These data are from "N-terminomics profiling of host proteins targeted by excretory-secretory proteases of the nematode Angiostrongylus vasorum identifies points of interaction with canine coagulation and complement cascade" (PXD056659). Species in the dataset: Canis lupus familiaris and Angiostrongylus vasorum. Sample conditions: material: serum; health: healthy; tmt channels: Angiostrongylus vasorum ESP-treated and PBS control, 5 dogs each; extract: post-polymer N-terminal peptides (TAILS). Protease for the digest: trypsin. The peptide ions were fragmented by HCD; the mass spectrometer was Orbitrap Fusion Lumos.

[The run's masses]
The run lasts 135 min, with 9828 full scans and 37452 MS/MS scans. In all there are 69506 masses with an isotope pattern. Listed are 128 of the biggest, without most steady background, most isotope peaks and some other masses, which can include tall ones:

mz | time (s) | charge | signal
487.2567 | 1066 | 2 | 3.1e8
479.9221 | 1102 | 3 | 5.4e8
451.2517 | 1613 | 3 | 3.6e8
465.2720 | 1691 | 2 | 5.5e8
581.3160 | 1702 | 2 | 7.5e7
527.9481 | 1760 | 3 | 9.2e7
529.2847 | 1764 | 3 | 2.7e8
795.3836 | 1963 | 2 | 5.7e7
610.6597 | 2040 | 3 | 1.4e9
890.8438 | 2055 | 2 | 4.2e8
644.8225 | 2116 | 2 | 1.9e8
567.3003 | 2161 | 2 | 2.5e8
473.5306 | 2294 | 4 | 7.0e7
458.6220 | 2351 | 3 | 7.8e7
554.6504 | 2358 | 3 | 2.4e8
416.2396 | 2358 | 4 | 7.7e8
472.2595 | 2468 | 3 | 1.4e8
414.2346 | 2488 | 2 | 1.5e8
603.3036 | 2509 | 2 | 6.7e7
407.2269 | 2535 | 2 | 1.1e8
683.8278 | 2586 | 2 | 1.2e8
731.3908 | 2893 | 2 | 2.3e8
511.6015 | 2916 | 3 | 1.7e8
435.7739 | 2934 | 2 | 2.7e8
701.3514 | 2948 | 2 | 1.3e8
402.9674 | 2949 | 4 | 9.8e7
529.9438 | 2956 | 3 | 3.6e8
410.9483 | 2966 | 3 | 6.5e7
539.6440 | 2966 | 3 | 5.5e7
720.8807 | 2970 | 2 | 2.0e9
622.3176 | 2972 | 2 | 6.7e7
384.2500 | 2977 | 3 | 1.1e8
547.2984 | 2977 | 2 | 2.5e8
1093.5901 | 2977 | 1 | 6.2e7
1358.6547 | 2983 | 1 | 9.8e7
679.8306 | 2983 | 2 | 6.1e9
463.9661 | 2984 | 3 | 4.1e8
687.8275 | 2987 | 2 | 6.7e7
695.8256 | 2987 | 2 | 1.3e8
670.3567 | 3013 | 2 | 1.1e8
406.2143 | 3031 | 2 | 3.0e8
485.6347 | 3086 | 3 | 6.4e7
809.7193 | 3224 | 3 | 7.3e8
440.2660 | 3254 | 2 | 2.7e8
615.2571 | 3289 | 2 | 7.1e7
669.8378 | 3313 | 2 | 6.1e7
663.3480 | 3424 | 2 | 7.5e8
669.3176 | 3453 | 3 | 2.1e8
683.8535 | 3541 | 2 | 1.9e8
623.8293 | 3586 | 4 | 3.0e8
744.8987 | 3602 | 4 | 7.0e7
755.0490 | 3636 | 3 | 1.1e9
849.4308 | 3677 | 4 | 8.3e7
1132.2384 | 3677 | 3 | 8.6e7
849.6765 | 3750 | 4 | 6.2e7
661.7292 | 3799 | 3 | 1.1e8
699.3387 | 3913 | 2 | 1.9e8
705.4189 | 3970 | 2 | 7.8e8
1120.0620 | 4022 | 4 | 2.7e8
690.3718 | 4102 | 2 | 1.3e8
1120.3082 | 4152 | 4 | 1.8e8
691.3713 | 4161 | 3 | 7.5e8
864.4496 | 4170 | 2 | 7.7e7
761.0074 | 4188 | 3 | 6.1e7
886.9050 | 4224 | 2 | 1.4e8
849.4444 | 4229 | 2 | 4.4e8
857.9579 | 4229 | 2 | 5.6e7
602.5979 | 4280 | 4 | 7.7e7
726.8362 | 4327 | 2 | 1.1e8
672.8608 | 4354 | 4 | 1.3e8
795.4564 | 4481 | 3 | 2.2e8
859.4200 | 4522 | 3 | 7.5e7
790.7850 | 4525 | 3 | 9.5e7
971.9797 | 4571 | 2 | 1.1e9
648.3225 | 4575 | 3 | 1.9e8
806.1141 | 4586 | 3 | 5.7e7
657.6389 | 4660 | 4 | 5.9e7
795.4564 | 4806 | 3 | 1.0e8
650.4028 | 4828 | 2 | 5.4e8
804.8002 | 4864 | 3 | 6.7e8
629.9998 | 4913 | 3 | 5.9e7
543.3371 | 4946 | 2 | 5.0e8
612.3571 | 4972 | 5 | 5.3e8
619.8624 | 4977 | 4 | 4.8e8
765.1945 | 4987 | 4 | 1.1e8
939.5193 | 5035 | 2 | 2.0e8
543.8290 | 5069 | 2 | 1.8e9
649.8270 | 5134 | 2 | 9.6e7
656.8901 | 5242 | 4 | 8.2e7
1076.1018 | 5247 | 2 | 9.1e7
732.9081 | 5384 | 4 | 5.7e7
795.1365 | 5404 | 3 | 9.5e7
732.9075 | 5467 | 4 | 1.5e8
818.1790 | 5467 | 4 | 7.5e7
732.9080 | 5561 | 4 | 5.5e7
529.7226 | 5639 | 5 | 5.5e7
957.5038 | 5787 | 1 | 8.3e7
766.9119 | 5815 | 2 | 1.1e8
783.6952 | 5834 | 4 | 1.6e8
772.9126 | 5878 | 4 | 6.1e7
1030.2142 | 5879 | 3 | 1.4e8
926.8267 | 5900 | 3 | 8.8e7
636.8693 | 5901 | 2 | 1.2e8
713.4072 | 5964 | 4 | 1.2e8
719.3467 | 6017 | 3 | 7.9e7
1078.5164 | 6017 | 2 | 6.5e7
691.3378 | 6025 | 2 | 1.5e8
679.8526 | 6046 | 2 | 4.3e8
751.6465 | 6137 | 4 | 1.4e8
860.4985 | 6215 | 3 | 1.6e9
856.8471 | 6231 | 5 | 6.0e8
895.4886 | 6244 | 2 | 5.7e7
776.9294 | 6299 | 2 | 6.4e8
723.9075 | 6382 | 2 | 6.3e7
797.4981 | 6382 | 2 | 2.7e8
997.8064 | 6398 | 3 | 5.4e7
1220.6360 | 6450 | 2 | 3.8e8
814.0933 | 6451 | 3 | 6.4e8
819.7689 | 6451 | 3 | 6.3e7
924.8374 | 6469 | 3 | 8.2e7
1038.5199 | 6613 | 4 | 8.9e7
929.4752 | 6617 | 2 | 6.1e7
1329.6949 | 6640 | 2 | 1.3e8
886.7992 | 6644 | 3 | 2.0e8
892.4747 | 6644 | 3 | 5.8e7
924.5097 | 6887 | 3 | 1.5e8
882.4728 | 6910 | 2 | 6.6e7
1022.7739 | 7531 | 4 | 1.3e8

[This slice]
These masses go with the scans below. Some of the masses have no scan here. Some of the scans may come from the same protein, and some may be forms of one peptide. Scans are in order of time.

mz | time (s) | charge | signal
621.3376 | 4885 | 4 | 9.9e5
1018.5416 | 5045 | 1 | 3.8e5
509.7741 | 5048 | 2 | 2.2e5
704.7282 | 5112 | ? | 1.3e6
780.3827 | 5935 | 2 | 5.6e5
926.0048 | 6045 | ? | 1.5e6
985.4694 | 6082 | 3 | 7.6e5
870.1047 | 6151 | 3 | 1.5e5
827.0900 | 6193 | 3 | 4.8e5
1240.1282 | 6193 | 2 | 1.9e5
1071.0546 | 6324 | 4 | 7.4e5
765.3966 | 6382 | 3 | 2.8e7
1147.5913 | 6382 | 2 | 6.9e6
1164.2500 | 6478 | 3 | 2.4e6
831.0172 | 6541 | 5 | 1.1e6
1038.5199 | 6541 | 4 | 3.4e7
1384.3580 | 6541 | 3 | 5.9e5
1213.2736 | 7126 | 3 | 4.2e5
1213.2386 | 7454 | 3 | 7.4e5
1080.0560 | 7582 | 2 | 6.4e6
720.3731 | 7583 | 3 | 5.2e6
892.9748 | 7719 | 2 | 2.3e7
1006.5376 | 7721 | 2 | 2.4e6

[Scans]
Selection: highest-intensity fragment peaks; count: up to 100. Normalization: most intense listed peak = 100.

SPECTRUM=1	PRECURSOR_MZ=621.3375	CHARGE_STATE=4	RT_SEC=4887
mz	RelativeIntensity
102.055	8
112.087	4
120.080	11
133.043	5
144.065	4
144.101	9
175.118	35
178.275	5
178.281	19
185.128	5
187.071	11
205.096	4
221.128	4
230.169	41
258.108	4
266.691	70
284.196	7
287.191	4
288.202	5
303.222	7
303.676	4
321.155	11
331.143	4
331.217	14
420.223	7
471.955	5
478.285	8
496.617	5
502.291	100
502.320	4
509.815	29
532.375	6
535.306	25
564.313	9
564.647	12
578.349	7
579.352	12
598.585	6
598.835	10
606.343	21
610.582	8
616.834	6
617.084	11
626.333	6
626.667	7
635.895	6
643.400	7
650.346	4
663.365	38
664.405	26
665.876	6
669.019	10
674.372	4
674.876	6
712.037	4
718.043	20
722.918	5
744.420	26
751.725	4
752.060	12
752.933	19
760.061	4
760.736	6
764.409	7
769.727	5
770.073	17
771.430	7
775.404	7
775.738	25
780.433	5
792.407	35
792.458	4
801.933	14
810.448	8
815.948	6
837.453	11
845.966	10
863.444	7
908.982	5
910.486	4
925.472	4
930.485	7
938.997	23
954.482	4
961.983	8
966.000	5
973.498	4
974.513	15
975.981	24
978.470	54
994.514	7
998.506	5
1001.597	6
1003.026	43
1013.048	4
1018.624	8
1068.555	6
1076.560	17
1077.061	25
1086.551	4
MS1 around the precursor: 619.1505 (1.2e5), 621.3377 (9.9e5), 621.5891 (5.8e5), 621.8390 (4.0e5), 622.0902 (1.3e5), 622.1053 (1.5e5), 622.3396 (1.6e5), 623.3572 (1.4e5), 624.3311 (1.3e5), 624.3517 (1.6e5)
Candidate sequences:
* (+229.16)-TFGAGEADC(+57.02)GLRPLFEK(+229.16)R	very strong
Ion assignments: 502.291 -> y10+++ | 266.691 -> y2++ | 978.470 -> b8 | 1003.026 -> y16++ | 230.169 -> intact tag | 663.365 -> b5 | 175.118 -> y1 | 792.407 -> b6 | 509.815 -> y6++ | 664.405 -> y9-NH3++ | 744.420 -> y10-NH3++ | 1077.061 -> y17++ isotope | 535.306 -> b3 | 975.981 -> b16++ | 938.997 -> y14++ | 606.343 -> b4 | 718.043 -> y17+++ | 752.933 -> y10++ | 1076.560 -> y17++ | 770.073 -> b17+++ | 974.513 -> y15++ | 801.933 -> y11-NH3++ | 331.217 -> b1 | 579.352 -> y7-NH3++ | 564.647 -> y12+++ isotope | 837.453 -> y12-NH3++ | 187.071 -> int(GE) | 120.080 -> immonium F | 617.084 -> precursor-NH3++++ | 845.966 -> y12++ | 669.019 -> y16+++ | 564.313 -> y12+++ | 810.448 -> y11++ | 1018.624 -> y6 | 478.285 -> b2 | 102.055 -> immonium E | 626.667 -> y14+++ isotope | 578.349 -> a4 | 764.409 -> a6 | 930.485 -> y14-NH3++ | 994.514 -> y16-NH3++ | 863.444 -> b7 | 303.222 -> a1 | 616.834 -> precursor-H2O++++ | 635.895 -> y8-NH3++ | 532.375 -> y2 | 626.333 -> y14+++ | 1001.597 -> y6-NH3 | 966.000 -> y15-NH3++ | 133.043 -> immonium C(cam) | 910.486 -> y13++ | 258.108 -> int(AGE) | 205.096 -> int(FG) | 331.143 -> int(C(+57.02)GL) | 112.087 -> immonium R-NH3

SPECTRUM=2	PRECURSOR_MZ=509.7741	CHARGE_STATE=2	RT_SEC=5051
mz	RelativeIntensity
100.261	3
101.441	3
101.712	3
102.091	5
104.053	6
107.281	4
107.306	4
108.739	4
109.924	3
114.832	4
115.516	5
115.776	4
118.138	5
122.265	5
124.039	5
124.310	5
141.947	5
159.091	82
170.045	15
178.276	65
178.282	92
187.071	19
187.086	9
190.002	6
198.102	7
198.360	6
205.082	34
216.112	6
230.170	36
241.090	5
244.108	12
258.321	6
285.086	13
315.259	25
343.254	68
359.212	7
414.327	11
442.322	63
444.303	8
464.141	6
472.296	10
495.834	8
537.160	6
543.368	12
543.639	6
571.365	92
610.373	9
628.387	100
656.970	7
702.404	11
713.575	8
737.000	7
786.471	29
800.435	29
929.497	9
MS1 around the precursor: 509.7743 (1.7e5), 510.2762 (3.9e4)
Candidate sequences:
* (+229.16)-IVEGWDA	strong
Ion assignments: 628.387 -> b4 | 571.365 -> b3 | 159.091 -> immonium W | 343.254 -> b1 | 442.322 -> b2 | 230.170 -> intact tag | 205.082 -> y2 | 315.259 -> a1 | 187.071 -> y2-H2O | 543.368 -> a3 | 244.108 -> int(GW) | 414.327 -> a2 | 610.373 -> b4-H2O | 929.497 -> b6 | 216.112 -> int(GW-CO)

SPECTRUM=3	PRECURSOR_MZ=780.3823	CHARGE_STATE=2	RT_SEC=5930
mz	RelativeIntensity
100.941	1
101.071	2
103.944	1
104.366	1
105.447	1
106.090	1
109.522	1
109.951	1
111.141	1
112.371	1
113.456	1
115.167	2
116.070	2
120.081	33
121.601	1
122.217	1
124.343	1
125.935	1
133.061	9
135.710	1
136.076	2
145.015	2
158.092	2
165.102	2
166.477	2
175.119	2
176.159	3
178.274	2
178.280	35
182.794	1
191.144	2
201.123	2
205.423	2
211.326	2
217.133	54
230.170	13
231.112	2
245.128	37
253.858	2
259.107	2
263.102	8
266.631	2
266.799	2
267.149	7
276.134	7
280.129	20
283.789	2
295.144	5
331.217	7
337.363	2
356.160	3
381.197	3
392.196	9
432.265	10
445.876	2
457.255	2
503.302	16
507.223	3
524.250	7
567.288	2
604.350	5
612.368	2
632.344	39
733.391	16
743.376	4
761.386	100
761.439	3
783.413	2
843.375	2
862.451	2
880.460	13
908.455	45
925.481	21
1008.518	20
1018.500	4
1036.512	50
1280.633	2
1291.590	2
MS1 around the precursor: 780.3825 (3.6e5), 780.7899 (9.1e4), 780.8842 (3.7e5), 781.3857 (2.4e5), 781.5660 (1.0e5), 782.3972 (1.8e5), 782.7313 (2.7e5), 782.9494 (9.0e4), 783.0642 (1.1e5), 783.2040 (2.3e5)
Candidate sequences:
* (+229.16)-TTAEEFQPFFN	very strong
Ion assignments: 761.386 -> b5 | 217.133 -> int(PF-CO) | 1036.512 -> b7 | 908.455 -> b6 | 632.344 -> b4 | 245.128 -> int(PF) | 120.081 -> immonium F | 1008.518 -> a7 | 280.129 -> y2 | 733.391 -> a5 | 503.302 -> b3 | 880.460 -> a6 | 230.170 -> intact tag | 432.265 -> b2 | 392.196 -> int(PFF) | 133.061 -> y1 | 263.102 -> y2-NH3 | 276.134 -> int(FQ) | 331.217 -> b1 | 267.149 -> int(FF-CO) | 524.250 -> y4 | 295.144 -> int(FF) | 604.350 -> a4 | 743.376 -> b5-H2O | 1018.500 -> b7-H2O | 507.223 -> y4-NH3 | 1280.633 -> b9 | 101.071 -> immonium Q

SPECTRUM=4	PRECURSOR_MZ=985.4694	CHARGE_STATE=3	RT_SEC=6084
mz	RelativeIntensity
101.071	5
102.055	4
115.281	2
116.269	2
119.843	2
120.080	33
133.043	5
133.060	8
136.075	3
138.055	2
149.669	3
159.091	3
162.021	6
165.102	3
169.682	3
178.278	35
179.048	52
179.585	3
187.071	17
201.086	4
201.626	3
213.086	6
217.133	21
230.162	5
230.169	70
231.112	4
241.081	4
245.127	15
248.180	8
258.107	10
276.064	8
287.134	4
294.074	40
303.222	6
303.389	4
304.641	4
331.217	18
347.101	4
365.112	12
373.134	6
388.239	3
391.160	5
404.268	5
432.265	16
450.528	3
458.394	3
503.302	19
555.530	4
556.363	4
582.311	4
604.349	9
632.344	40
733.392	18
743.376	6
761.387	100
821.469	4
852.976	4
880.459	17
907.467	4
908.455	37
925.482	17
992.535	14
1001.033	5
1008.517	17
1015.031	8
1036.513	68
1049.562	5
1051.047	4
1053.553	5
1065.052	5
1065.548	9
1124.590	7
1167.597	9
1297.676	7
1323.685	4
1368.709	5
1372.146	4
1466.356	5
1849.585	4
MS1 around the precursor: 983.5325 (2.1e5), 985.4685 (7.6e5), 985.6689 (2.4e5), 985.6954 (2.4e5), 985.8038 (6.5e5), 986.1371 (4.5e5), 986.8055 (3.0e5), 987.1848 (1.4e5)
Compared with scan 3, the neutral mass is about 1394.64 Da heavier. Shared peaks include that scan's b1, b2, b3, b4, b5, b6 and b7.
Candidate sequences:
* (+229.16)-TTAEEFQPFFNEK(+229.16)TFGAGEADC(+57.02)	very strong
Ion assignments: 761.387 -> b5 | 230.169 -> intact tag | 1036.513 -> b7 | 179.048 -> y1 | 632.344 -> b4 | 294.074 -> y2 | 908.455 -> b6 | 120.080 -> immonium F | 217.133 -> int(PF-CO) | 503.302 -> b3 | 331.217 -> b1 | 733.392 -> a5 | 880.459 -> a6 | 187.071 -> int(GE) | 1008.517 -> a7 | 432.265 -> b2 | 245.127 -> int(PF) | 992.535 -> int(PFFNEK(+229.16)) | 365.112 -> y3 | 258.107 -> int(AGE) | 1065.548 -> b14++ isotope | 604.349 -> a4 | 276.064 -> y2-H2O | 303.222 -> a1 | 743.376 -> b5-H2O | 373.134 -> int(GEAD) | 1065.052 -> b14++ | 133.043 -> immonium C(cam) | 404.268 -> a2 | 101.071 -> immonium Q | 391.160 -> int(FNE) | 201.086 -> int(AE) | 102.055 -> immonium E | 347.101 -> y3-H2O

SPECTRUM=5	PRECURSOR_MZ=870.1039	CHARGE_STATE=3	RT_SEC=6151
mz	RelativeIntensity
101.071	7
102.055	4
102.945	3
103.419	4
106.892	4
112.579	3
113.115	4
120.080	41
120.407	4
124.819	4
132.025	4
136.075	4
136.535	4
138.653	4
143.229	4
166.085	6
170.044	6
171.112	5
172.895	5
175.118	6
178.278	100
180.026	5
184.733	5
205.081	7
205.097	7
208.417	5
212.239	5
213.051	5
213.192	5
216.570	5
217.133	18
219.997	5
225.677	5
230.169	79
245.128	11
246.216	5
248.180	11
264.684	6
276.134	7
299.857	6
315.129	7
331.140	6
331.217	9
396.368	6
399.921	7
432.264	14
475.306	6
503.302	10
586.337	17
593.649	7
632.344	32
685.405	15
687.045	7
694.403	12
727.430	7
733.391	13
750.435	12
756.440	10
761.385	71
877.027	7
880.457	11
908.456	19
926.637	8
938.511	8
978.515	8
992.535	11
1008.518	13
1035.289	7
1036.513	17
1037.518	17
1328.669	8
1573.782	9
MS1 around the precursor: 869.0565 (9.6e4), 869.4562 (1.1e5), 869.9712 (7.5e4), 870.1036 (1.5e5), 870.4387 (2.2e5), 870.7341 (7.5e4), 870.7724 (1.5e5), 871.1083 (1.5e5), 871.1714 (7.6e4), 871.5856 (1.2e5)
Compared with scan 4, the neutral mass is about 346.10 Da lighter. Recurring here: scan 4's b1, b2, b3, b4, b5, b6 and b7.
Candidate sequences:
* (+229.16)-TTAEEFQPFFNEK(+229.16)TFGAGE	very strong
Ion assignments: 230.169 -> intact tag | 761.385 -> b5 | 120.080 -> immonium F | 632.344 -> b4 | 908.456 -> b6 | 1037.518 -> b7 isotope | 1036.513 -> b7 | 432.264 -> b2 | 733.391 -> a5 | 1008.518 -> a7 | 880.457 -> a6 | 992.535 -> int(PFFNEK(+229.16)) | 503.302 -> b3 | 331.217 -> b1 | 1328.669 -> y10 | 938.511 -> y7 | 315.129 -> y4-H2O | 205.081 -> y2 | 101.071 -> immonium Q | 276.134 -> int(FGA) | 475.306 -> a3 | 102.055 -> immonium E

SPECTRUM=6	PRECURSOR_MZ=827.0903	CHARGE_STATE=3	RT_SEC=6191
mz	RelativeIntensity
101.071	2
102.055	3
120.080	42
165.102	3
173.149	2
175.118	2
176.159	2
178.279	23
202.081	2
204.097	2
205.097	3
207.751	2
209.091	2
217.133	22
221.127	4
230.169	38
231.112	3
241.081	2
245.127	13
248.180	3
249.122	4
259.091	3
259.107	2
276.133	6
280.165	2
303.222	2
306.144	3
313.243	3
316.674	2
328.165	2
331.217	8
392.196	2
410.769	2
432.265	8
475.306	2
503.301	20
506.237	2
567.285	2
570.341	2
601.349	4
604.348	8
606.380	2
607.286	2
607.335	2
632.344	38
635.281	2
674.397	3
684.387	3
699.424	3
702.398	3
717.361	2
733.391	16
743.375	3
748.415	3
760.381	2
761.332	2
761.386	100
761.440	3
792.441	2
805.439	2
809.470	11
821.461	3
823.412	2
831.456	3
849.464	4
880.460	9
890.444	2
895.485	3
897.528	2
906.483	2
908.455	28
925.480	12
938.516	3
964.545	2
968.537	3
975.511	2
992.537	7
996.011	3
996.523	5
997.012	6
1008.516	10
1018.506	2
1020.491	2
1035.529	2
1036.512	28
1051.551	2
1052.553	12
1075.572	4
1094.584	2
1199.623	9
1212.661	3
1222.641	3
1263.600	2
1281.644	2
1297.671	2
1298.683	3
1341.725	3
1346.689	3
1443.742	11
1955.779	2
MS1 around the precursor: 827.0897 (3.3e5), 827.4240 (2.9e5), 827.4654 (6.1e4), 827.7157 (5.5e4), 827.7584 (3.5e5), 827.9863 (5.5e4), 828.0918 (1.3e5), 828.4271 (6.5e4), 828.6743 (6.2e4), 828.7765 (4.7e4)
Compared with scan 5, this peptide measures about 129.04 Da lighter. Shared peaks include that scan's b1, b2, b3, b4, b5, b6 and b7. Shifted by that mass: scan 5's y7 to 809.470 (y6 here), y10 to 1199.623 (y9 here).
Candidate sequences:
* (+229.16)-TTAEEFQPFFNEK(+229.16)TFGAG	very strong
Ion assignments: 761.386 -> b5 | 120.080 -> immonium F | 230.169 -> intact tag | 632.344 -> b4 | 908.455 -> b6 | 1036.512 -> b7 | 217.133 -> int(PF-CO) | 503.301 -> b3 | 733.391 -> a5 | 245.127 -> int(PF) | 1052.553 -> y8 | 1443.742 -> y11 | 809.470 -> y6 | 1008.516 -> a7 | 1199.623 -> y9 | 880.460 -> a6 | 604.348 -> a4 | 432.265 -> b2 | 331.217 -> b1 | 992.537 -> int(PFFNEK(+229.16)) | 276.133 -> int(FQ) | 601.349 -> int(NEK(+229.16)) | 249.122 -> int(TF) | 221.127 -> int(TF-CO) | 205.097 -> int(FG) | 743.375 -> b5-H2O | 748.415 -> int(FNEK(+229.16)) | 938.516 -> y7 | 1346.689 -> y10 | 231.112 -> int(TF-H2O) | 259.091 -> int(EE) | 102.055 -> immonium E | 702.398 -> int(NEK(+229.16)T) | 306.144 -> int(TFG) | 101.071 -> immonium Q | 506.237 -> int(PFFN) | 392.196 -> int(PFF) | 890.444 -> b6-H2O | 1263.600 -> b9-NH3 | 475.306 -> a3 | 1018.506 -> b7-H2O | 303.222 -> a1 | 792.441 -> y6-NH3 | 1035.529 -> y8-NH3 | 606.380 -> int(K(+229.16)TF) | 635.281 -> int(PFFNE) | 241.081 -> int(EE-H2O) | 204.097 -> y3

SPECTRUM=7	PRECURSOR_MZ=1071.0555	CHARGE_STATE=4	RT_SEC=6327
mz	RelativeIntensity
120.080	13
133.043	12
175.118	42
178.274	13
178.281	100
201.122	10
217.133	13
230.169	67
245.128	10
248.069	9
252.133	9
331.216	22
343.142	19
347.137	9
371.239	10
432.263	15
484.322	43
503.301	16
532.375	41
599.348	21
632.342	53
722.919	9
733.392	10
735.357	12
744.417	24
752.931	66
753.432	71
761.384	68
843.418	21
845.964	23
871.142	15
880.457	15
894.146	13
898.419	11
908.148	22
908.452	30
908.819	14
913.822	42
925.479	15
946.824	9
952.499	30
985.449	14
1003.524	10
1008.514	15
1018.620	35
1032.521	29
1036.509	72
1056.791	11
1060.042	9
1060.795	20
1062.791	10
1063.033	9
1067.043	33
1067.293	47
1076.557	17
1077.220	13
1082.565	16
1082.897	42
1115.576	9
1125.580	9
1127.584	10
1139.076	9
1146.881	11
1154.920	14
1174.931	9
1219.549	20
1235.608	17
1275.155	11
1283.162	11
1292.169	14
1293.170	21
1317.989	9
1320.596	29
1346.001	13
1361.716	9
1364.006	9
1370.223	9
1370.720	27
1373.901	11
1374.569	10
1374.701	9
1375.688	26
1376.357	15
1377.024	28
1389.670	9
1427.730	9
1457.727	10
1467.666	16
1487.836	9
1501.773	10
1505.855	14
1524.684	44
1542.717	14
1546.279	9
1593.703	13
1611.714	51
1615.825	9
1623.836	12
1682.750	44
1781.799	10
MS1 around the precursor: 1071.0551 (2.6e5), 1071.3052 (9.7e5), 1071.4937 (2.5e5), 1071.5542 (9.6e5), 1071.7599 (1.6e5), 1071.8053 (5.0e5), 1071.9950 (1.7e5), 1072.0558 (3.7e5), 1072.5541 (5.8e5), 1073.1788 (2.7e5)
Candidate sequences:
* (+229.16)-TTAEEFQPFFN(+0.98)EK(+229.16)TFGAGEADC(+57.02)GLRPLFEK(+229.16)R	weak
* (+229.16)-TTAEEFQPFFNEK(+229.16)TFGAGEADC(+57.02)GLRPLFEK(+229.16)R isolated at M+1	weak
A deamidated peptide is hard to tell from a heavier isotope of the unmodified one.
Ion assignments for the first candidate: 1036.509 -> b7 | 753.432 -> y10++ isotope | 761.384 -> b5 | 230.169 -> intact tag | 752.931 -> y10++ | 632.342 -> b4 | 1082.897 -> y24+++ isotope | 175.118 -> y1 | 913.822 -> y20+++ | 532.375 -> y2 | 1018.620 -> y6 | 908.452 -> b6 | 1370.720 -> y20++ isotope | 744.417 -> y10-NH3++ | 845.964 -> y12++ | 331.216 -> b1 | 1076.557 -> y17++ | 503.301 -> b3 | 1082.565 -> y24+++ | 432.263 -> b2 | 1008.514 -> a7 | 880.457 -> a6 | 1542.717 -> b11 | 120.080 -> immonium F | 133.043 -> immonium C(cam) | 733.392 -> a5 | 1427.730 -> precursor+++ | 1487.836 -> y10-NH3 | 1370.223 -> y20++ | 1139.076 -> b15++ | 1361.716 -> y20-NH3++

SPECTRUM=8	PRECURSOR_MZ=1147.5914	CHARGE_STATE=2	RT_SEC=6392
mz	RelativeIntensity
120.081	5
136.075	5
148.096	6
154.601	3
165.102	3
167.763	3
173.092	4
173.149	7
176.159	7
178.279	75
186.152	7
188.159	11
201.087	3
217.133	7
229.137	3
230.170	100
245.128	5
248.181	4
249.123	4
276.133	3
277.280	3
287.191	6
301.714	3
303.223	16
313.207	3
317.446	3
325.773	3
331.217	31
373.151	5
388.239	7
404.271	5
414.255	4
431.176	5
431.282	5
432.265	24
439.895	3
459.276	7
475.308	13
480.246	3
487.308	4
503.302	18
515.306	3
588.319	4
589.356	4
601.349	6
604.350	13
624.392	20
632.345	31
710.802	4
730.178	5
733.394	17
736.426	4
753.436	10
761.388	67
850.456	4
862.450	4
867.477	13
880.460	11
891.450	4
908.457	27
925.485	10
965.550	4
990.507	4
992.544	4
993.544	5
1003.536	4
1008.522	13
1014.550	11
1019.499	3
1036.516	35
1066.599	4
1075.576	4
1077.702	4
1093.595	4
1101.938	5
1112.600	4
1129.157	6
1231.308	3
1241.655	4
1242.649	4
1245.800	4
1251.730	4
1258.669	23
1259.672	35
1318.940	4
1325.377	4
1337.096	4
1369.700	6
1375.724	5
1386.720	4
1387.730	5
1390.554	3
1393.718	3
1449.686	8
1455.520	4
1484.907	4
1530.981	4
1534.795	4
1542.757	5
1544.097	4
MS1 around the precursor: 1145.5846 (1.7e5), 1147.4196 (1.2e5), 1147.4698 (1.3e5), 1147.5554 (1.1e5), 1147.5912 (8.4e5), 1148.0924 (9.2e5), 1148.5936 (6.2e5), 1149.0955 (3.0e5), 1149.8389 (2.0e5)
Compared with scan 6, the neutral mass is about 185.08 Da lighter. Shared peaks include that scan's b1, b2, b3, b4, b5, b6 and b7. Shifted by that mass: that scan's y6 to 624.392 (y3 here), y7 to 753.436 (y4 here), y8 to 867.477 (y5 here), y9 to 1014.550 (y6 here), y11 to 1258.669 (y8 here).
Candidate sequences:
* (+229.16)-TTAEEFQPFFNEK(+229.16)TF	very strong
Ion assignments: 230.170 -> intact tag | 761.388 -> b5 | 1259.672 -> y8 isotope | 1036.516 -> b7 | 632.345 -> b4 | 331.217 -> b1 | 908.457 -> b6 | 432.265 -> b2 | 1258.669 -> y8 | 624.392 -> y3 | 503.302 -> b3 | 733.394 -> a5 | 303.223 -> a1 | 604.350 -> a4 | 475.308 -> a3 | 867.477 -> y5 | 1008.522 -> a7 | 1014.550 -> y6 | 880.460 -> a6 | 753.436 -> y4 | 601.349 -> int(NEK(+229.16)) | 1369.700 -> y9-NH3 | 1387.730 -> y9 isotope | 120.081 -> immonium F | 431.176 -> int(TAEE) | 404.271 -> a2 | 993.544 -> int(PFFNEK(+229.16)) isotope | 1386.720 -> y9 | 414.255 -> b2-H2O | 992.544 -> int(PFFNEK(+229.16)) | 249.123 -> y2-H2O | 850.456 -> y5-NH3

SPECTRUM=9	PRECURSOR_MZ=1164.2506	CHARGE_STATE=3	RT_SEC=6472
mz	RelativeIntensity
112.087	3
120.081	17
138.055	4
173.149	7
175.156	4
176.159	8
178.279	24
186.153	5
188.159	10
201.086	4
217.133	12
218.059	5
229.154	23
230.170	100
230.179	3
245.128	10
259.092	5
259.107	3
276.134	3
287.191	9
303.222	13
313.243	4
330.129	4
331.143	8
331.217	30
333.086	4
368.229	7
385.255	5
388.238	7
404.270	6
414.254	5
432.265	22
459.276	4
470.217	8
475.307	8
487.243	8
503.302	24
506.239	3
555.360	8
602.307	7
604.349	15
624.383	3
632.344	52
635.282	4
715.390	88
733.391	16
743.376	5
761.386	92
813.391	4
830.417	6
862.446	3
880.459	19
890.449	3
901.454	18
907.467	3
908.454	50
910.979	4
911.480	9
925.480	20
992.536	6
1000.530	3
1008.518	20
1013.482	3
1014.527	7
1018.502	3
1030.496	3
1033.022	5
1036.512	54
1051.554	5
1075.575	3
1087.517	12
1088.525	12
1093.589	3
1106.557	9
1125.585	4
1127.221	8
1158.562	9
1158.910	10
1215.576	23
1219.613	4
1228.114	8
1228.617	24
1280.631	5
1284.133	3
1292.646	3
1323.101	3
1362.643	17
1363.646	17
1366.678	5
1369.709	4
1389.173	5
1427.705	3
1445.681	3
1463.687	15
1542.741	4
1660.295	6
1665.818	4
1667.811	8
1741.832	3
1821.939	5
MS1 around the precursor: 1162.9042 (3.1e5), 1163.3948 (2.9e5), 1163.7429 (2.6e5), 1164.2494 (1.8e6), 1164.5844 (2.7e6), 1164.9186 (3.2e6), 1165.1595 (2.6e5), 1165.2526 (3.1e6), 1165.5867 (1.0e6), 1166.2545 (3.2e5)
Relative to scan 4, the neutral mass is about 536.34 Da heavier. Recurring here: scan 4's b1, b2, b3, b4, b5, b6 and b7. Moved by the same mass: that scan's y1 to 715.390 (y6 here), y2 to 830.417 (y7 here), y3 to 901.454 (y8 here).
Candidate sequences:
* (+229.16)-TTAEEFQPFFNEK(+229.16)TFGAGEADC(+57.02)GLRPL	very strong
Ion assignments: 230.170 -> intact tag | 761.386 -> b5 | 715.390 -> y6 | 1036.512 -> b7 | 632.344 -> b4 | 908.454 -> b6 | 331.217 -> b1 | 503.302 -> b3 | 229.154 -> y2 | 1215.576 -> y12 | 432.265 -> b2 | 1008.518 -> a7 | 880.459 -> a6 | 901.454 -> y8 | 1363.646 -> y13 isotope | 1362.643 -> y13 | 120.081 -> immonium F | 733.391 -> a5 | 1463.687 -> y14 | 604.349 -> a4 | 303.222 -> a1 | 1088.525 -> y10 isotope | 1087.517 -> y10 | 217.133 -> int(PF-CO) | 245.128 -> int(PF) | 1158.562 -> y11 | 331.143 -> int(C(+57.02)GL) | 475.307 -> a3 | 555.360 -> y5 | 1228.114 -> y20++ | 487.243 -> int(C(+57.02)GLR) | 368.229 -> y3-NH3 | 1014.527 -> b13++ | 404.270 -> a2 | 830.417 -> y7 | 992.536 -> int(PFFNEK(+229.16)) | 414.254 -> b2-H2O | 385.255 -> y3 | 1280.631 -> b9 | 218.059 -> int(C(+57.02)G) | 743.376 -> b5-H2O | 259.092 -> int(EE) | 813.391 -> y7-NH3 | 201.086 -> int(AE) | 910.979 -> y15++ | 330.129 -> int(AEE) | 635.282 -> int(PFFNE) | 333.086 -> int(DC(+57.02)G) | 276.134 -> int(FQ) | 1018.502 -> b7-H2O | 506.239 -> int(PFFN) | 1427.705 -> b10 | 112.087 -> immonium R-NH3 | 1445.681 -> y14-H2O | 890.449 -> b6-H2O | 1030.496 -> y9

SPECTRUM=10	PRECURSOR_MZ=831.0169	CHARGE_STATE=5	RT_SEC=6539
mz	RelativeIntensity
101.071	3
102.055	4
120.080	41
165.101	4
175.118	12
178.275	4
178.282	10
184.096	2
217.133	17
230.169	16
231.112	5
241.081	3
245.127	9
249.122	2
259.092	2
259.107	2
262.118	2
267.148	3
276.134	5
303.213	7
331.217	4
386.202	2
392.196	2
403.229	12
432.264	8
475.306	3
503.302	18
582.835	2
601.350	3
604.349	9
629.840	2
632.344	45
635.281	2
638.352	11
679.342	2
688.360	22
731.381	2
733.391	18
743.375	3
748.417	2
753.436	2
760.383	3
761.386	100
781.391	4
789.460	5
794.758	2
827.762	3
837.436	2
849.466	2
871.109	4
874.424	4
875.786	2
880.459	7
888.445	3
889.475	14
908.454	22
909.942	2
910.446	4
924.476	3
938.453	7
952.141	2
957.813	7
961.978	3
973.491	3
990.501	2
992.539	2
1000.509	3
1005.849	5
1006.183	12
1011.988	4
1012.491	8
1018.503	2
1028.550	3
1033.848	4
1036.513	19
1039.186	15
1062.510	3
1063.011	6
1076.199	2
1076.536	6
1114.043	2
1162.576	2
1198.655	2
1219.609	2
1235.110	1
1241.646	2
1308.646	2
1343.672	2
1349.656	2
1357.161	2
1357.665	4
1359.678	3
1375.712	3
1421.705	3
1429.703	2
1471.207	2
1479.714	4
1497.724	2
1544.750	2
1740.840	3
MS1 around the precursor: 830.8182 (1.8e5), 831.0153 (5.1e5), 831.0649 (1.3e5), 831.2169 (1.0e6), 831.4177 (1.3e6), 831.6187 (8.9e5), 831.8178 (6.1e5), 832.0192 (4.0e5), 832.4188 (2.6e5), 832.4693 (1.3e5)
Compared with scan 9, the neutral mass is about 660.32 Da heavier. Shared peaks include scan 9's b1, b2, b3, b4, b5, b6 and b7. Shifted by that mass: scan 9's y2 to 889.475 (y6 here), y6 to 1375.712 (y10 here).
Candidate sequences:
* (+229.16)-TTAEEFQPFFNEK(+229.16)TFGAGEADC(+57.02)GLRPLFEK(+100.02)R	strong
Ion assignments: 761.386 -> b5 | 632.344 -> b4 | 120.080 -> immonium F | 908.454 -> b6 | 688.360 -> y10++ | 1036.513 -> b7 | 503.302 -> b3 | 733.391 -> a5 | 217.133 -> int(PF-CO) | 230.169 -> intact tag | 1039.186 -> y24+++ | 889.475 -> y6 | 403.229 -> y2 | 175.118 -> y1 | 245.127 -> int(PF) | 604.349 -> a4 | 1012.491 -> y17++ isotope | 432.264 -> b2 | 938.453 -> y16++ | 957.813 -> y22+++ | 880.459 -> a6 | 1063.011 -> y18++ isotope | 231.112 -> int(TF-H2O) | 276.134 -> int(FQ) | 1011.988 -> y17++ | 331.217 -> b1 | 874.424 -> y14++ | 781.391 -> y12++ | 102.055 -> immonium E | 910.446 -> y15++ isotope | 827.762 -> y19+++ | 1062.510 -> y18++ | 241.081 -> int(EE-H2O) | 743.375 -> b5-H2O | 1375.712 -> y10 | 475.306 -> a3 | 101.071 -> immonium Q | 601.350 -> int(NEK(+229.16)) | 1028.550 -> y7-NH3 | 748.417 -> int(FNEK(+229.16)) | 992.539 -> int(PFFNEK(+229.16)) | 1198.655 -> y9-NH3 | 635.281 -> int(PFFNE) | 909.942 -> y15++ | 1018.503 -> b7-H2O | 392.196 -> int(PFF) | 386.202 -> y2-NH3 | 249.122 -> int(TF) | 262.118 -> int(FN) | 1544.750 -> y12-NH3 | 259.092 -> int(EE) | 679.342 -> y4

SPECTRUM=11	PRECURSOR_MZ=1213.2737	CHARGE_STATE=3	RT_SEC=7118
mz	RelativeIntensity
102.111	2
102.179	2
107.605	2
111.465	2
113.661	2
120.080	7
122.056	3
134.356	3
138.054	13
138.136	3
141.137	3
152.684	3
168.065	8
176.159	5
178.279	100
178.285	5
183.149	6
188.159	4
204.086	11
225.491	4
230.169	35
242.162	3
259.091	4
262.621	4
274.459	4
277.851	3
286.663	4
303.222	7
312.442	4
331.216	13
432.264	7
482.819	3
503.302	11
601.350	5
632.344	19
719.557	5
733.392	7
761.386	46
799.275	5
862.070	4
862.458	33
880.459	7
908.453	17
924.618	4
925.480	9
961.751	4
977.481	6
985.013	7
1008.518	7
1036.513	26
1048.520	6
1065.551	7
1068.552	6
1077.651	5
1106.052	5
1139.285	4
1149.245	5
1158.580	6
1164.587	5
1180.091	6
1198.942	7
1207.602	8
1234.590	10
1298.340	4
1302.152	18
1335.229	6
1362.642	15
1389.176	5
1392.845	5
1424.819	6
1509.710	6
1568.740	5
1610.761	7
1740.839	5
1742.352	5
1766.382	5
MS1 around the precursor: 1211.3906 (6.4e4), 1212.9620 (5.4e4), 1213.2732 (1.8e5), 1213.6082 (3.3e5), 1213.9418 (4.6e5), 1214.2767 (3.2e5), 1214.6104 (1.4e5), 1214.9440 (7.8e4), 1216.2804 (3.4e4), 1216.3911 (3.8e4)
Against scan 9, this peptide measures about 147.07 Da heavier. Shared peaks include that scan's b1, b2, b3, b4, b5, b6 and b7. Shifted by that mass: scan 9's y6 to 862.458 (y7 here), y7 to 977.481 (y8 here), y8 to 1048.520 (y9 here), y10 to 1234.590 (y11 here), y12 to 1362.642 (y13 here).
Candidate sequences:
* (+229.16)-TTAEEFQPFFNEK(+229.16)TFGAGEADC(+57.02)GLRPLF	very strong
Ion assignments: 761.386 -> b5 | 230.169 -> intact tag | 862.458 -> y7 | 1036.513 -> b7 | 632.344 -> b4 | 908.453 -> b6 | 1362.642 -> y13 | 331.216 -> b1 | 503.302 -> b3 | 1234.590 -> y11 | 1207.602 -> precursor-NH3+++ | 1008.518 -> a7 | 733.392 -> a5 | 432.264 -> b2 | 120.080 -> immonium F | 1610.761 -> y15 | 303.222 -> a1 | 880.459 -> a6 | 1158.580 -> b16-NH3++ | 1048.520 -> y9 | 1509.710 -> y14 | 977.481 -> y8 | 1106.052 -> y18++ | 601.350 -> int(NEK(+229.16))

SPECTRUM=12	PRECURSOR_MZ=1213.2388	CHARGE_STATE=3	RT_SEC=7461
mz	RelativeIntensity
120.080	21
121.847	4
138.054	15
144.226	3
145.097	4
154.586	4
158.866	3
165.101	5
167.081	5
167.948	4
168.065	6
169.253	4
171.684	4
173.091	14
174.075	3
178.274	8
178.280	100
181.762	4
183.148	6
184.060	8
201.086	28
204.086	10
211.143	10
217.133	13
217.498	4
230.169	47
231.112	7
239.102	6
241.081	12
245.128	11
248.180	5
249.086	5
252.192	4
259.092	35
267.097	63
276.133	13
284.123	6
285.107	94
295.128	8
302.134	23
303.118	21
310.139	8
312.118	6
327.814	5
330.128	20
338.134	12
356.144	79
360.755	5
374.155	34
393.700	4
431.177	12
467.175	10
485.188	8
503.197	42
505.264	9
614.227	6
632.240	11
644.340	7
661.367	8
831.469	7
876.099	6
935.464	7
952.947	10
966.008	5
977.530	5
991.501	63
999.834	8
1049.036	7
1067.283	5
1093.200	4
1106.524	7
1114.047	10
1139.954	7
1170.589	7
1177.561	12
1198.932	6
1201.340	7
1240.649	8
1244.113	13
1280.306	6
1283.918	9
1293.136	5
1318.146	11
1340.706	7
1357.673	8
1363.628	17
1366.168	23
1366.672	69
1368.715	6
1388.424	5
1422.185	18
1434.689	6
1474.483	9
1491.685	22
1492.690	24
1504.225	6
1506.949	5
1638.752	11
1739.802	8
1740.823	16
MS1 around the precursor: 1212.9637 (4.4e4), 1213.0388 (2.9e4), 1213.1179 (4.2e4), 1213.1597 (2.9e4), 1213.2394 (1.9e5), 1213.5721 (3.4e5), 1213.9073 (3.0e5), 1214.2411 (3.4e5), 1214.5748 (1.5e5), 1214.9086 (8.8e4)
Candidate sequences:
* (+229.16)-TTAEEFQPFFNEK(+100.02)TFGAGEADC(+57.02)GLRPLFE	weak
Ion assignments: 991.501 -> y8 | 230.169 -> intact tag | 1492.690 -> y14 isotope | 1491.685 -> y14 | 120.080 -> immonium F | 1363.628 -> y12 | 1177.561 -> y10 | 1638.752 -> y15 | 505.264 -> y4 | 295.128 -> y2 | 661.367 -> y5 | 1739.802 -> y16 | 831.469 -> y7 | 644.340 -> y5-NH3 | 1106.524 -> y9

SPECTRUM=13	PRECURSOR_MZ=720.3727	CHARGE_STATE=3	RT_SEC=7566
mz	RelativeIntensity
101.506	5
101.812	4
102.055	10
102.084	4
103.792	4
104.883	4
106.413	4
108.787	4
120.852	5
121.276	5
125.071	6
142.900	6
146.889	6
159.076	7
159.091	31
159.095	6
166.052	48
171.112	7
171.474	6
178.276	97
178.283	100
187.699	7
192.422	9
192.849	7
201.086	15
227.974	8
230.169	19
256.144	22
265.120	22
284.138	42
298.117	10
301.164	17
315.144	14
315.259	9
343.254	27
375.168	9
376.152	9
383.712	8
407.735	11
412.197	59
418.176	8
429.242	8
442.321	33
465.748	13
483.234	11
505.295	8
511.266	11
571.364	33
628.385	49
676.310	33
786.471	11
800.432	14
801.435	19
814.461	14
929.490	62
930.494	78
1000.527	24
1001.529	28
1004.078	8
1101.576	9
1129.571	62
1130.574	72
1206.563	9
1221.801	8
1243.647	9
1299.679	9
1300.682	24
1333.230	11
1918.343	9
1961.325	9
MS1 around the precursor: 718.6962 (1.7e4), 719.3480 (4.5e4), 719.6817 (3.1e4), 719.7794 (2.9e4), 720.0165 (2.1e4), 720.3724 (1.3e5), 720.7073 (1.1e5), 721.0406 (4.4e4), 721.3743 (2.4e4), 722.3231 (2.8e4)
Compared with scan 2, this peptide measures about 1140.56 Da heavier. Shared peaks include that scan's b1, b2, b3, b4 and b6.
Candidate sequences:
* (+229.16)-IVEGWDAEIGLAPWQVM(+15.99)	very strong
Ion assignments: 1130.574 -> b8 isotope | 929.490 -> b6 | 1129.571 -> b8 | 412.197 -> int(PWQ) | 628.385 -> b4 | 166.052 -> y1 | 676.310 -> y5 | 571.364 -> b3 | 442.321 -> b2 | 159.091 -> immonium W | 1001.529 -> b7 isotope | 343.254 -> b1 | 1000.527 -> b7 | 265.120 -> y2 | 230.169 -> intact tag | 814.461 -> b5 | 786.471 -> a5 | 483.234 -> int(APWQ) | 511.266 -> int(PWQV) | 102.055 -> immonium E | 315.259 -> a1 | 375.168 -> y3-H2O | 1101.576 -> a8 | 376.152 -> y3-NH3 | 1299.679 -> b10

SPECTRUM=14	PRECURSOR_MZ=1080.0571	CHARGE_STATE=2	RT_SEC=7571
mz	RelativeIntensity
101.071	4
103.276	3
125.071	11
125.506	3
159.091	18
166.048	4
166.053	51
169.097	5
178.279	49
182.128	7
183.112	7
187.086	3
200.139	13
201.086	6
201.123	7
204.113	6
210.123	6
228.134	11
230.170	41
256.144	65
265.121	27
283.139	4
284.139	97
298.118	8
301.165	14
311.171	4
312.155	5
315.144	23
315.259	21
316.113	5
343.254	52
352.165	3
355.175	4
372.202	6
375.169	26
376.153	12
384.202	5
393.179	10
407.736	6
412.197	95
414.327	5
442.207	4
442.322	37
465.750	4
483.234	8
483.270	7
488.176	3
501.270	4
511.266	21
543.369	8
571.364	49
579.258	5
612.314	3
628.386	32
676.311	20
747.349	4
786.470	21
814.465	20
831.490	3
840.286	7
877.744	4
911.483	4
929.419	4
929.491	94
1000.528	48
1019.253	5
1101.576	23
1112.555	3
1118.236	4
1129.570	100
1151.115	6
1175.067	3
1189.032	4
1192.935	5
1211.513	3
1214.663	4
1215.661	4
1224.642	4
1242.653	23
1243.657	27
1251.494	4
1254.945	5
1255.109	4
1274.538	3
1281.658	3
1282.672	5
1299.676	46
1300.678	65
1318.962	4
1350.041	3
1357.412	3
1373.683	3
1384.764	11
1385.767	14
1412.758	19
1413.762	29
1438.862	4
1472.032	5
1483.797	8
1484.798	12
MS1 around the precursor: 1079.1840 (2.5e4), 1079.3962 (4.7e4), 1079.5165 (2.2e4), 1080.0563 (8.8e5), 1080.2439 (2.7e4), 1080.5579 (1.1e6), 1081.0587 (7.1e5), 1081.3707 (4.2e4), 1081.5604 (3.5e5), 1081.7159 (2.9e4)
The same neutral mass as scan 13, at another charge and at about the same time. Shared peaks include that scan's b5, b6, b7, b8, b10, y1, y2 and y5.
Candidate sequences:
* (+229.16)-IVEGWDAEIGLAPWQVM(+15.99)	very strong
Ion assignments: 1129.570 -> b8 | 284.139 -> int(PW) | 412.197 -> int(PWQ) | 929.491 -> b6 | 256.144 -> int(PW-CO) | 1300.678 -> b10 isotope | 343.254 -> b1 | 166.053 -> y1 | 571.364 -> b3 | 1000.528 -> b7 | 1299.676 -> b10 | 230.170 -> intact tag | 442.322 -> b2 | 628.386 -> b4 | 1413.762 -> b11 isotope | 1243.657 -> b9 isotope | 265.121 -> y2 | 375.169 -> y3-H2O | 1101.576 -> a8 | 315.144 -> int(WQ) | 1242.653 -> b9 | 315.259 -> a1 | 511.266 -> int(PWQV) | 786.470 -> a5 | 814.465 -> b5 | 676.311 -> y5 | 1412.758 -> b11 | 159.091 -> immonium W | 1385.767 -> a11 isotope | 200.139 -> int(QV-CO) | 376.153 -> y3-NH3 | 1484.798 -> b12 isotope | 1384.764 -> a11 | 228.134 -> int(QV) | 393.179 -> y3 | 1483.797 -> b12 | 543.369 -> a3 | 483.234 -> int(APWQ) | 201.123 -> y2-CH4SO | 201.086 -> int(AE) | 414.327 -> a2 | 316.113 -> int(DAE) | 579.258 -> y4 | 169.097 -> int(AP) | 1215.661 -> a9 isotope | 101.071 -> immonium Q | 355.175 -> int(APW) | 1214.663 -> a9 | 911.483 -> b6-H2O | 1224.642 -> b9-H2O | 747.349 -> y6 | 1281.658 -> b10-H2O | 488.176 -> int(EGWD) | 612.314 -> y5-CH4SO

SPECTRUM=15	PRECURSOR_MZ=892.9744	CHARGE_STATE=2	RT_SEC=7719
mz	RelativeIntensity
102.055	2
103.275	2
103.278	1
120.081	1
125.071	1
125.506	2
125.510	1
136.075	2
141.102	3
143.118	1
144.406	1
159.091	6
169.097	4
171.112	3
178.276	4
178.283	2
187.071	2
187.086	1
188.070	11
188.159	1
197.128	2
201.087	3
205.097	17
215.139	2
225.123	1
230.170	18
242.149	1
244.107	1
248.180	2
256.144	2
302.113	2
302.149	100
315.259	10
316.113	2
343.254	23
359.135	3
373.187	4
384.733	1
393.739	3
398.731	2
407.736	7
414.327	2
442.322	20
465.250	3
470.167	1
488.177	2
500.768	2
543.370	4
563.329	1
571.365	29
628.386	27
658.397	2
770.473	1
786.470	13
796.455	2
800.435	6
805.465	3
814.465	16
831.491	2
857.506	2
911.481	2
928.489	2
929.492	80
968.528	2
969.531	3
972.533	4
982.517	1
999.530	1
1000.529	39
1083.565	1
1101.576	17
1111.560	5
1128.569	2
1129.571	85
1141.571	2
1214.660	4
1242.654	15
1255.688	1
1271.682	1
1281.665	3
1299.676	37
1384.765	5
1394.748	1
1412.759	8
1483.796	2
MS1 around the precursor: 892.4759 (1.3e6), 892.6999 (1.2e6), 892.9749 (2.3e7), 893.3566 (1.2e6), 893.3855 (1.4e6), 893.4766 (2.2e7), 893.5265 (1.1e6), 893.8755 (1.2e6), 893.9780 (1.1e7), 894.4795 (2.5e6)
Against scan 2, this peptide measures about 766.40 Da heavier. Shared peaks include scan 2's b1, b2, b3, b4 and b6.
Candidate sequences:
* (+229.16)-IVEGWDAEIGLAPW	very strong
Ion assignments: 302.149 -> y2 | 1129.571 -> b8 | 929.492 -> b6 | 1000.529 -> b7 | 1299.676 -> b10 | 571.365 -> b3 | 628.386 -> b4 | 343.254 -> b1 | 442.322 -> b2 | 230.170 -> intact tag | 205.097 -> y1 | 1101.576 -> a8 | 814.465 -> b5 | 1242.654 -> b9 | 786.470 -> a5 | 315.259 -> a1 | 1412.759 -> b11 | 159.091 -> immonium W | 1111.560 -> b8-H2O | 1384.765 -> a11 | 169.097 -> int(AP) | 972.533 -> a7 | 1214.660 -> a9 | 373.187 -> y3 | 543.370 -> a3 | 359.135 -> int(GWD) | 201.087 -> int(AE) | 1281.665 -> b10-H2O | 141.102 -> int(AP-CO) | 171.112 -> int(IG) | 302.113 -> int(WD) | 911.481 -> b6-H2O | 187.071 -> int(EG) | 414.327 -> a2 | 316.113 -> int(DAE) | 1483.796 -> b12 | 488.177 -> int(EGWD) | 102.055 -> immonium E | 796.455 -> b5-H2O | 143.118 -> int(IG-CO) | 244.107 -> int(GW) | 1271.682 -> a10 | 1394.748 -> b11-H2O | 242.149 -> int(GLA) | 982.517 -> b7-H2O | 187.086 -> y1-H2O

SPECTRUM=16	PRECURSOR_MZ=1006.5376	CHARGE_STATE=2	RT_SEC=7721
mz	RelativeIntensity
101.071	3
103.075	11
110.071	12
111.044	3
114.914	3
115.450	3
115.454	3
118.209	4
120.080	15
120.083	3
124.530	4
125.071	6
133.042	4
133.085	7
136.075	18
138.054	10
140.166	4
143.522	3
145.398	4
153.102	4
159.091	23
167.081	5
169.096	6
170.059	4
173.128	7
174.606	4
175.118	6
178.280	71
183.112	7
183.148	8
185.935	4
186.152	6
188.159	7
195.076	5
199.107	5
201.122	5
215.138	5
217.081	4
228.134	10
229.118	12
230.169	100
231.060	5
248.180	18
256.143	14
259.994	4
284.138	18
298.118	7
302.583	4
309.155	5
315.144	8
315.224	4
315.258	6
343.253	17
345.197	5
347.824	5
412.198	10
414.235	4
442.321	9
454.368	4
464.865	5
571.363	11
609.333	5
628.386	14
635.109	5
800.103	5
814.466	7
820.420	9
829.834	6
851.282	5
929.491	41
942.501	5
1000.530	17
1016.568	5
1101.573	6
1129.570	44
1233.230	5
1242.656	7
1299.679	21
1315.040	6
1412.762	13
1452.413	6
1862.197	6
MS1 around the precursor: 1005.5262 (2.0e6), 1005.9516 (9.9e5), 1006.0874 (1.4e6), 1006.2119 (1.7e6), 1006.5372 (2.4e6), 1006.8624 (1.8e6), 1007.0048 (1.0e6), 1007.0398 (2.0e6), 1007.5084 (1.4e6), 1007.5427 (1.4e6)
Relative to scan 15, the neutral mass is about 227.13 Da heavier. Shared peaks include that scan's b4, b5, b6, b7, b8, b9, b10 and b11.
Candidate sequences:
* (+229.16)-IVEGWDAEIGLAPWQV	very strong
Ion assignments: 230.169 -> intact tag | 1129.570 -> b8 | 929.491 -> b6 | 159.091 -> immonium W | 1299.679 -> b10 | 343.253 -> b1 | 1000.530 -> b7 | 628.386 -> b4 | 1412.762 -> b11 | 229.118 -> y2-NH3 | 571.363 -> b3 | 228.134 -> y2-H2O | 412.198 -> int(PWQ) | 442.321 -> b2 | 814.466 -> b5 | 1242.656 -> b9 | 1101.573 -> a8 | 315.258 -> a1 | 101.071 -> immonium Q

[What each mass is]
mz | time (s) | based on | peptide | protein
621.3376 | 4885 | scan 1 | (+229.16)-TFGAGEADC(+57.02)GLRPLFEK(+229.16)R | Prothrombin (A0A8C0PX10)
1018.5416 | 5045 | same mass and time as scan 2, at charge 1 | (+229.16)-IVEGWDA | Prothrombin (A0A8C0PX10)
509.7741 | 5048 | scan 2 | (+229.16)-IVEGWDA | Prothrombin (A0A8C0PX10)
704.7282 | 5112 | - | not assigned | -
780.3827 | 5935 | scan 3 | (+229.16)-TTAEEFQPFFN | Prothrombin (A0A8C0PX10)
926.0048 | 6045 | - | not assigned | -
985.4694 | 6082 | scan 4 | (+229.16)-TTAEEFQPFFNEK(+229.16)TFGAGEADC(+57.02) | Prothrombin (A0A8C0PX10)
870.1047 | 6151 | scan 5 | (+229.16)-TTAEEFQPFFNEK(+229.16)TFGAGE | Prothrombin (A0A8C0PX10)
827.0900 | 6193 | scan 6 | (+229.16)-TTAEEFQPFFNEK(+229.16)TFGAG | Prothrombin (A0A8C0PX10)
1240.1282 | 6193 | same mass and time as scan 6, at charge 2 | (+229.16)-TTAEEFQPFFNEK(+229.16)TFGAG | Prothrombin (A0A8C0PX10)
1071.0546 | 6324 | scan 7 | (+229.16)-TTAEEFQPFFN(+0.98)EK(+229.16)TFGAGEADC(+57.02)GLRPLFEK(+229.16)R (uncertain) | Prothrombin (A0A8C0PX10)
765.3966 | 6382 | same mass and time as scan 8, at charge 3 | (+229.16)-TTAEEFQPFFNEK(+229.16)TF | Prothrombin (A0A8C0PX10)
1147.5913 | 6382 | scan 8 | (+229.16)-TTAEEFQPFFNEK(+229.16)TF | Prothrombin (A0A8C0PX10)
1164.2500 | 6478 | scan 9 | (+229.16)-TTAEEFQPFFNEK(+229.16)TFGAGEADC(+57.02)GLRPL | Prothrombin (A0A8C0PX10)
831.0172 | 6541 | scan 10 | (+229.16)-TTAEEFQPFFNEK(+229.16)TFGAGEADC(+57.02)GLRPLFEK(+100.02)R | Prothrombin (A0A8C0PX10)
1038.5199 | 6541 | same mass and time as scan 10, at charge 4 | (+229.16)-TTAEEFQPFFNEK(+229.16)TFGAGEADC(+57.02)GLRPLFEK(+100.02)R | Prothrombin (A0A8C0PX10)
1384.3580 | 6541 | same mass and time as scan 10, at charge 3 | (+229.16)-TTAEEFQPFFNEK(+229.16)TFGAGEADC(+57.02)GLRPLFEK(+100.02)R | Prothrombin (A0A8C0PX10)
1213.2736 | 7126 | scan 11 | (+229.16)-TTAEEFQPFFNEK(+229.16)TFGAGEADC(+57.02)GLRPLF | Prothrombin (A0A8C0PX10)
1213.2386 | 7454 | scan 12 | (+229.16)-TTAEEFQPFFNEK(+100.02)TFGAGEADC(+57.02)GLRPLFE (only a guess) | Prothrombin (A0A8C0PX10), if the peptide is right
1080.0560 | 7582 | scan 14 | (+229.16)-IVEGWDAEIGLAPWQVM(+15.99) | Prothrombin (A0A8C0PX10)
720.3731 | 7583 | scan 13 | (+229.16)-IVEGWDAEIGLAPWQVM(+15.99) | Prothrombin (A0A8C0PX10)
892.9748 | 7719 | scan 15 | (+229.16)-IVEGWDAEIGLAPW | Prothrombin (A0A8C0PX10)
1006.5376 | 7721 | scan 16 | (+229.16)-IVEGWDAEIGLAPWQV | Prothrombin (A0A8C0PX10)

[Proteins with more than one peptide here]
- Scans 1, 2, 3, 4, 5, 6, 7, 8, 9, 10, 11, 13, 14, 15 and 16: 13 peptides of Prothrombin (F2, A0A8C0PX10, Canis lupus). These scans cover residues 314-344 and 363-379 of its 621 residues. Scan 12 may belong here too.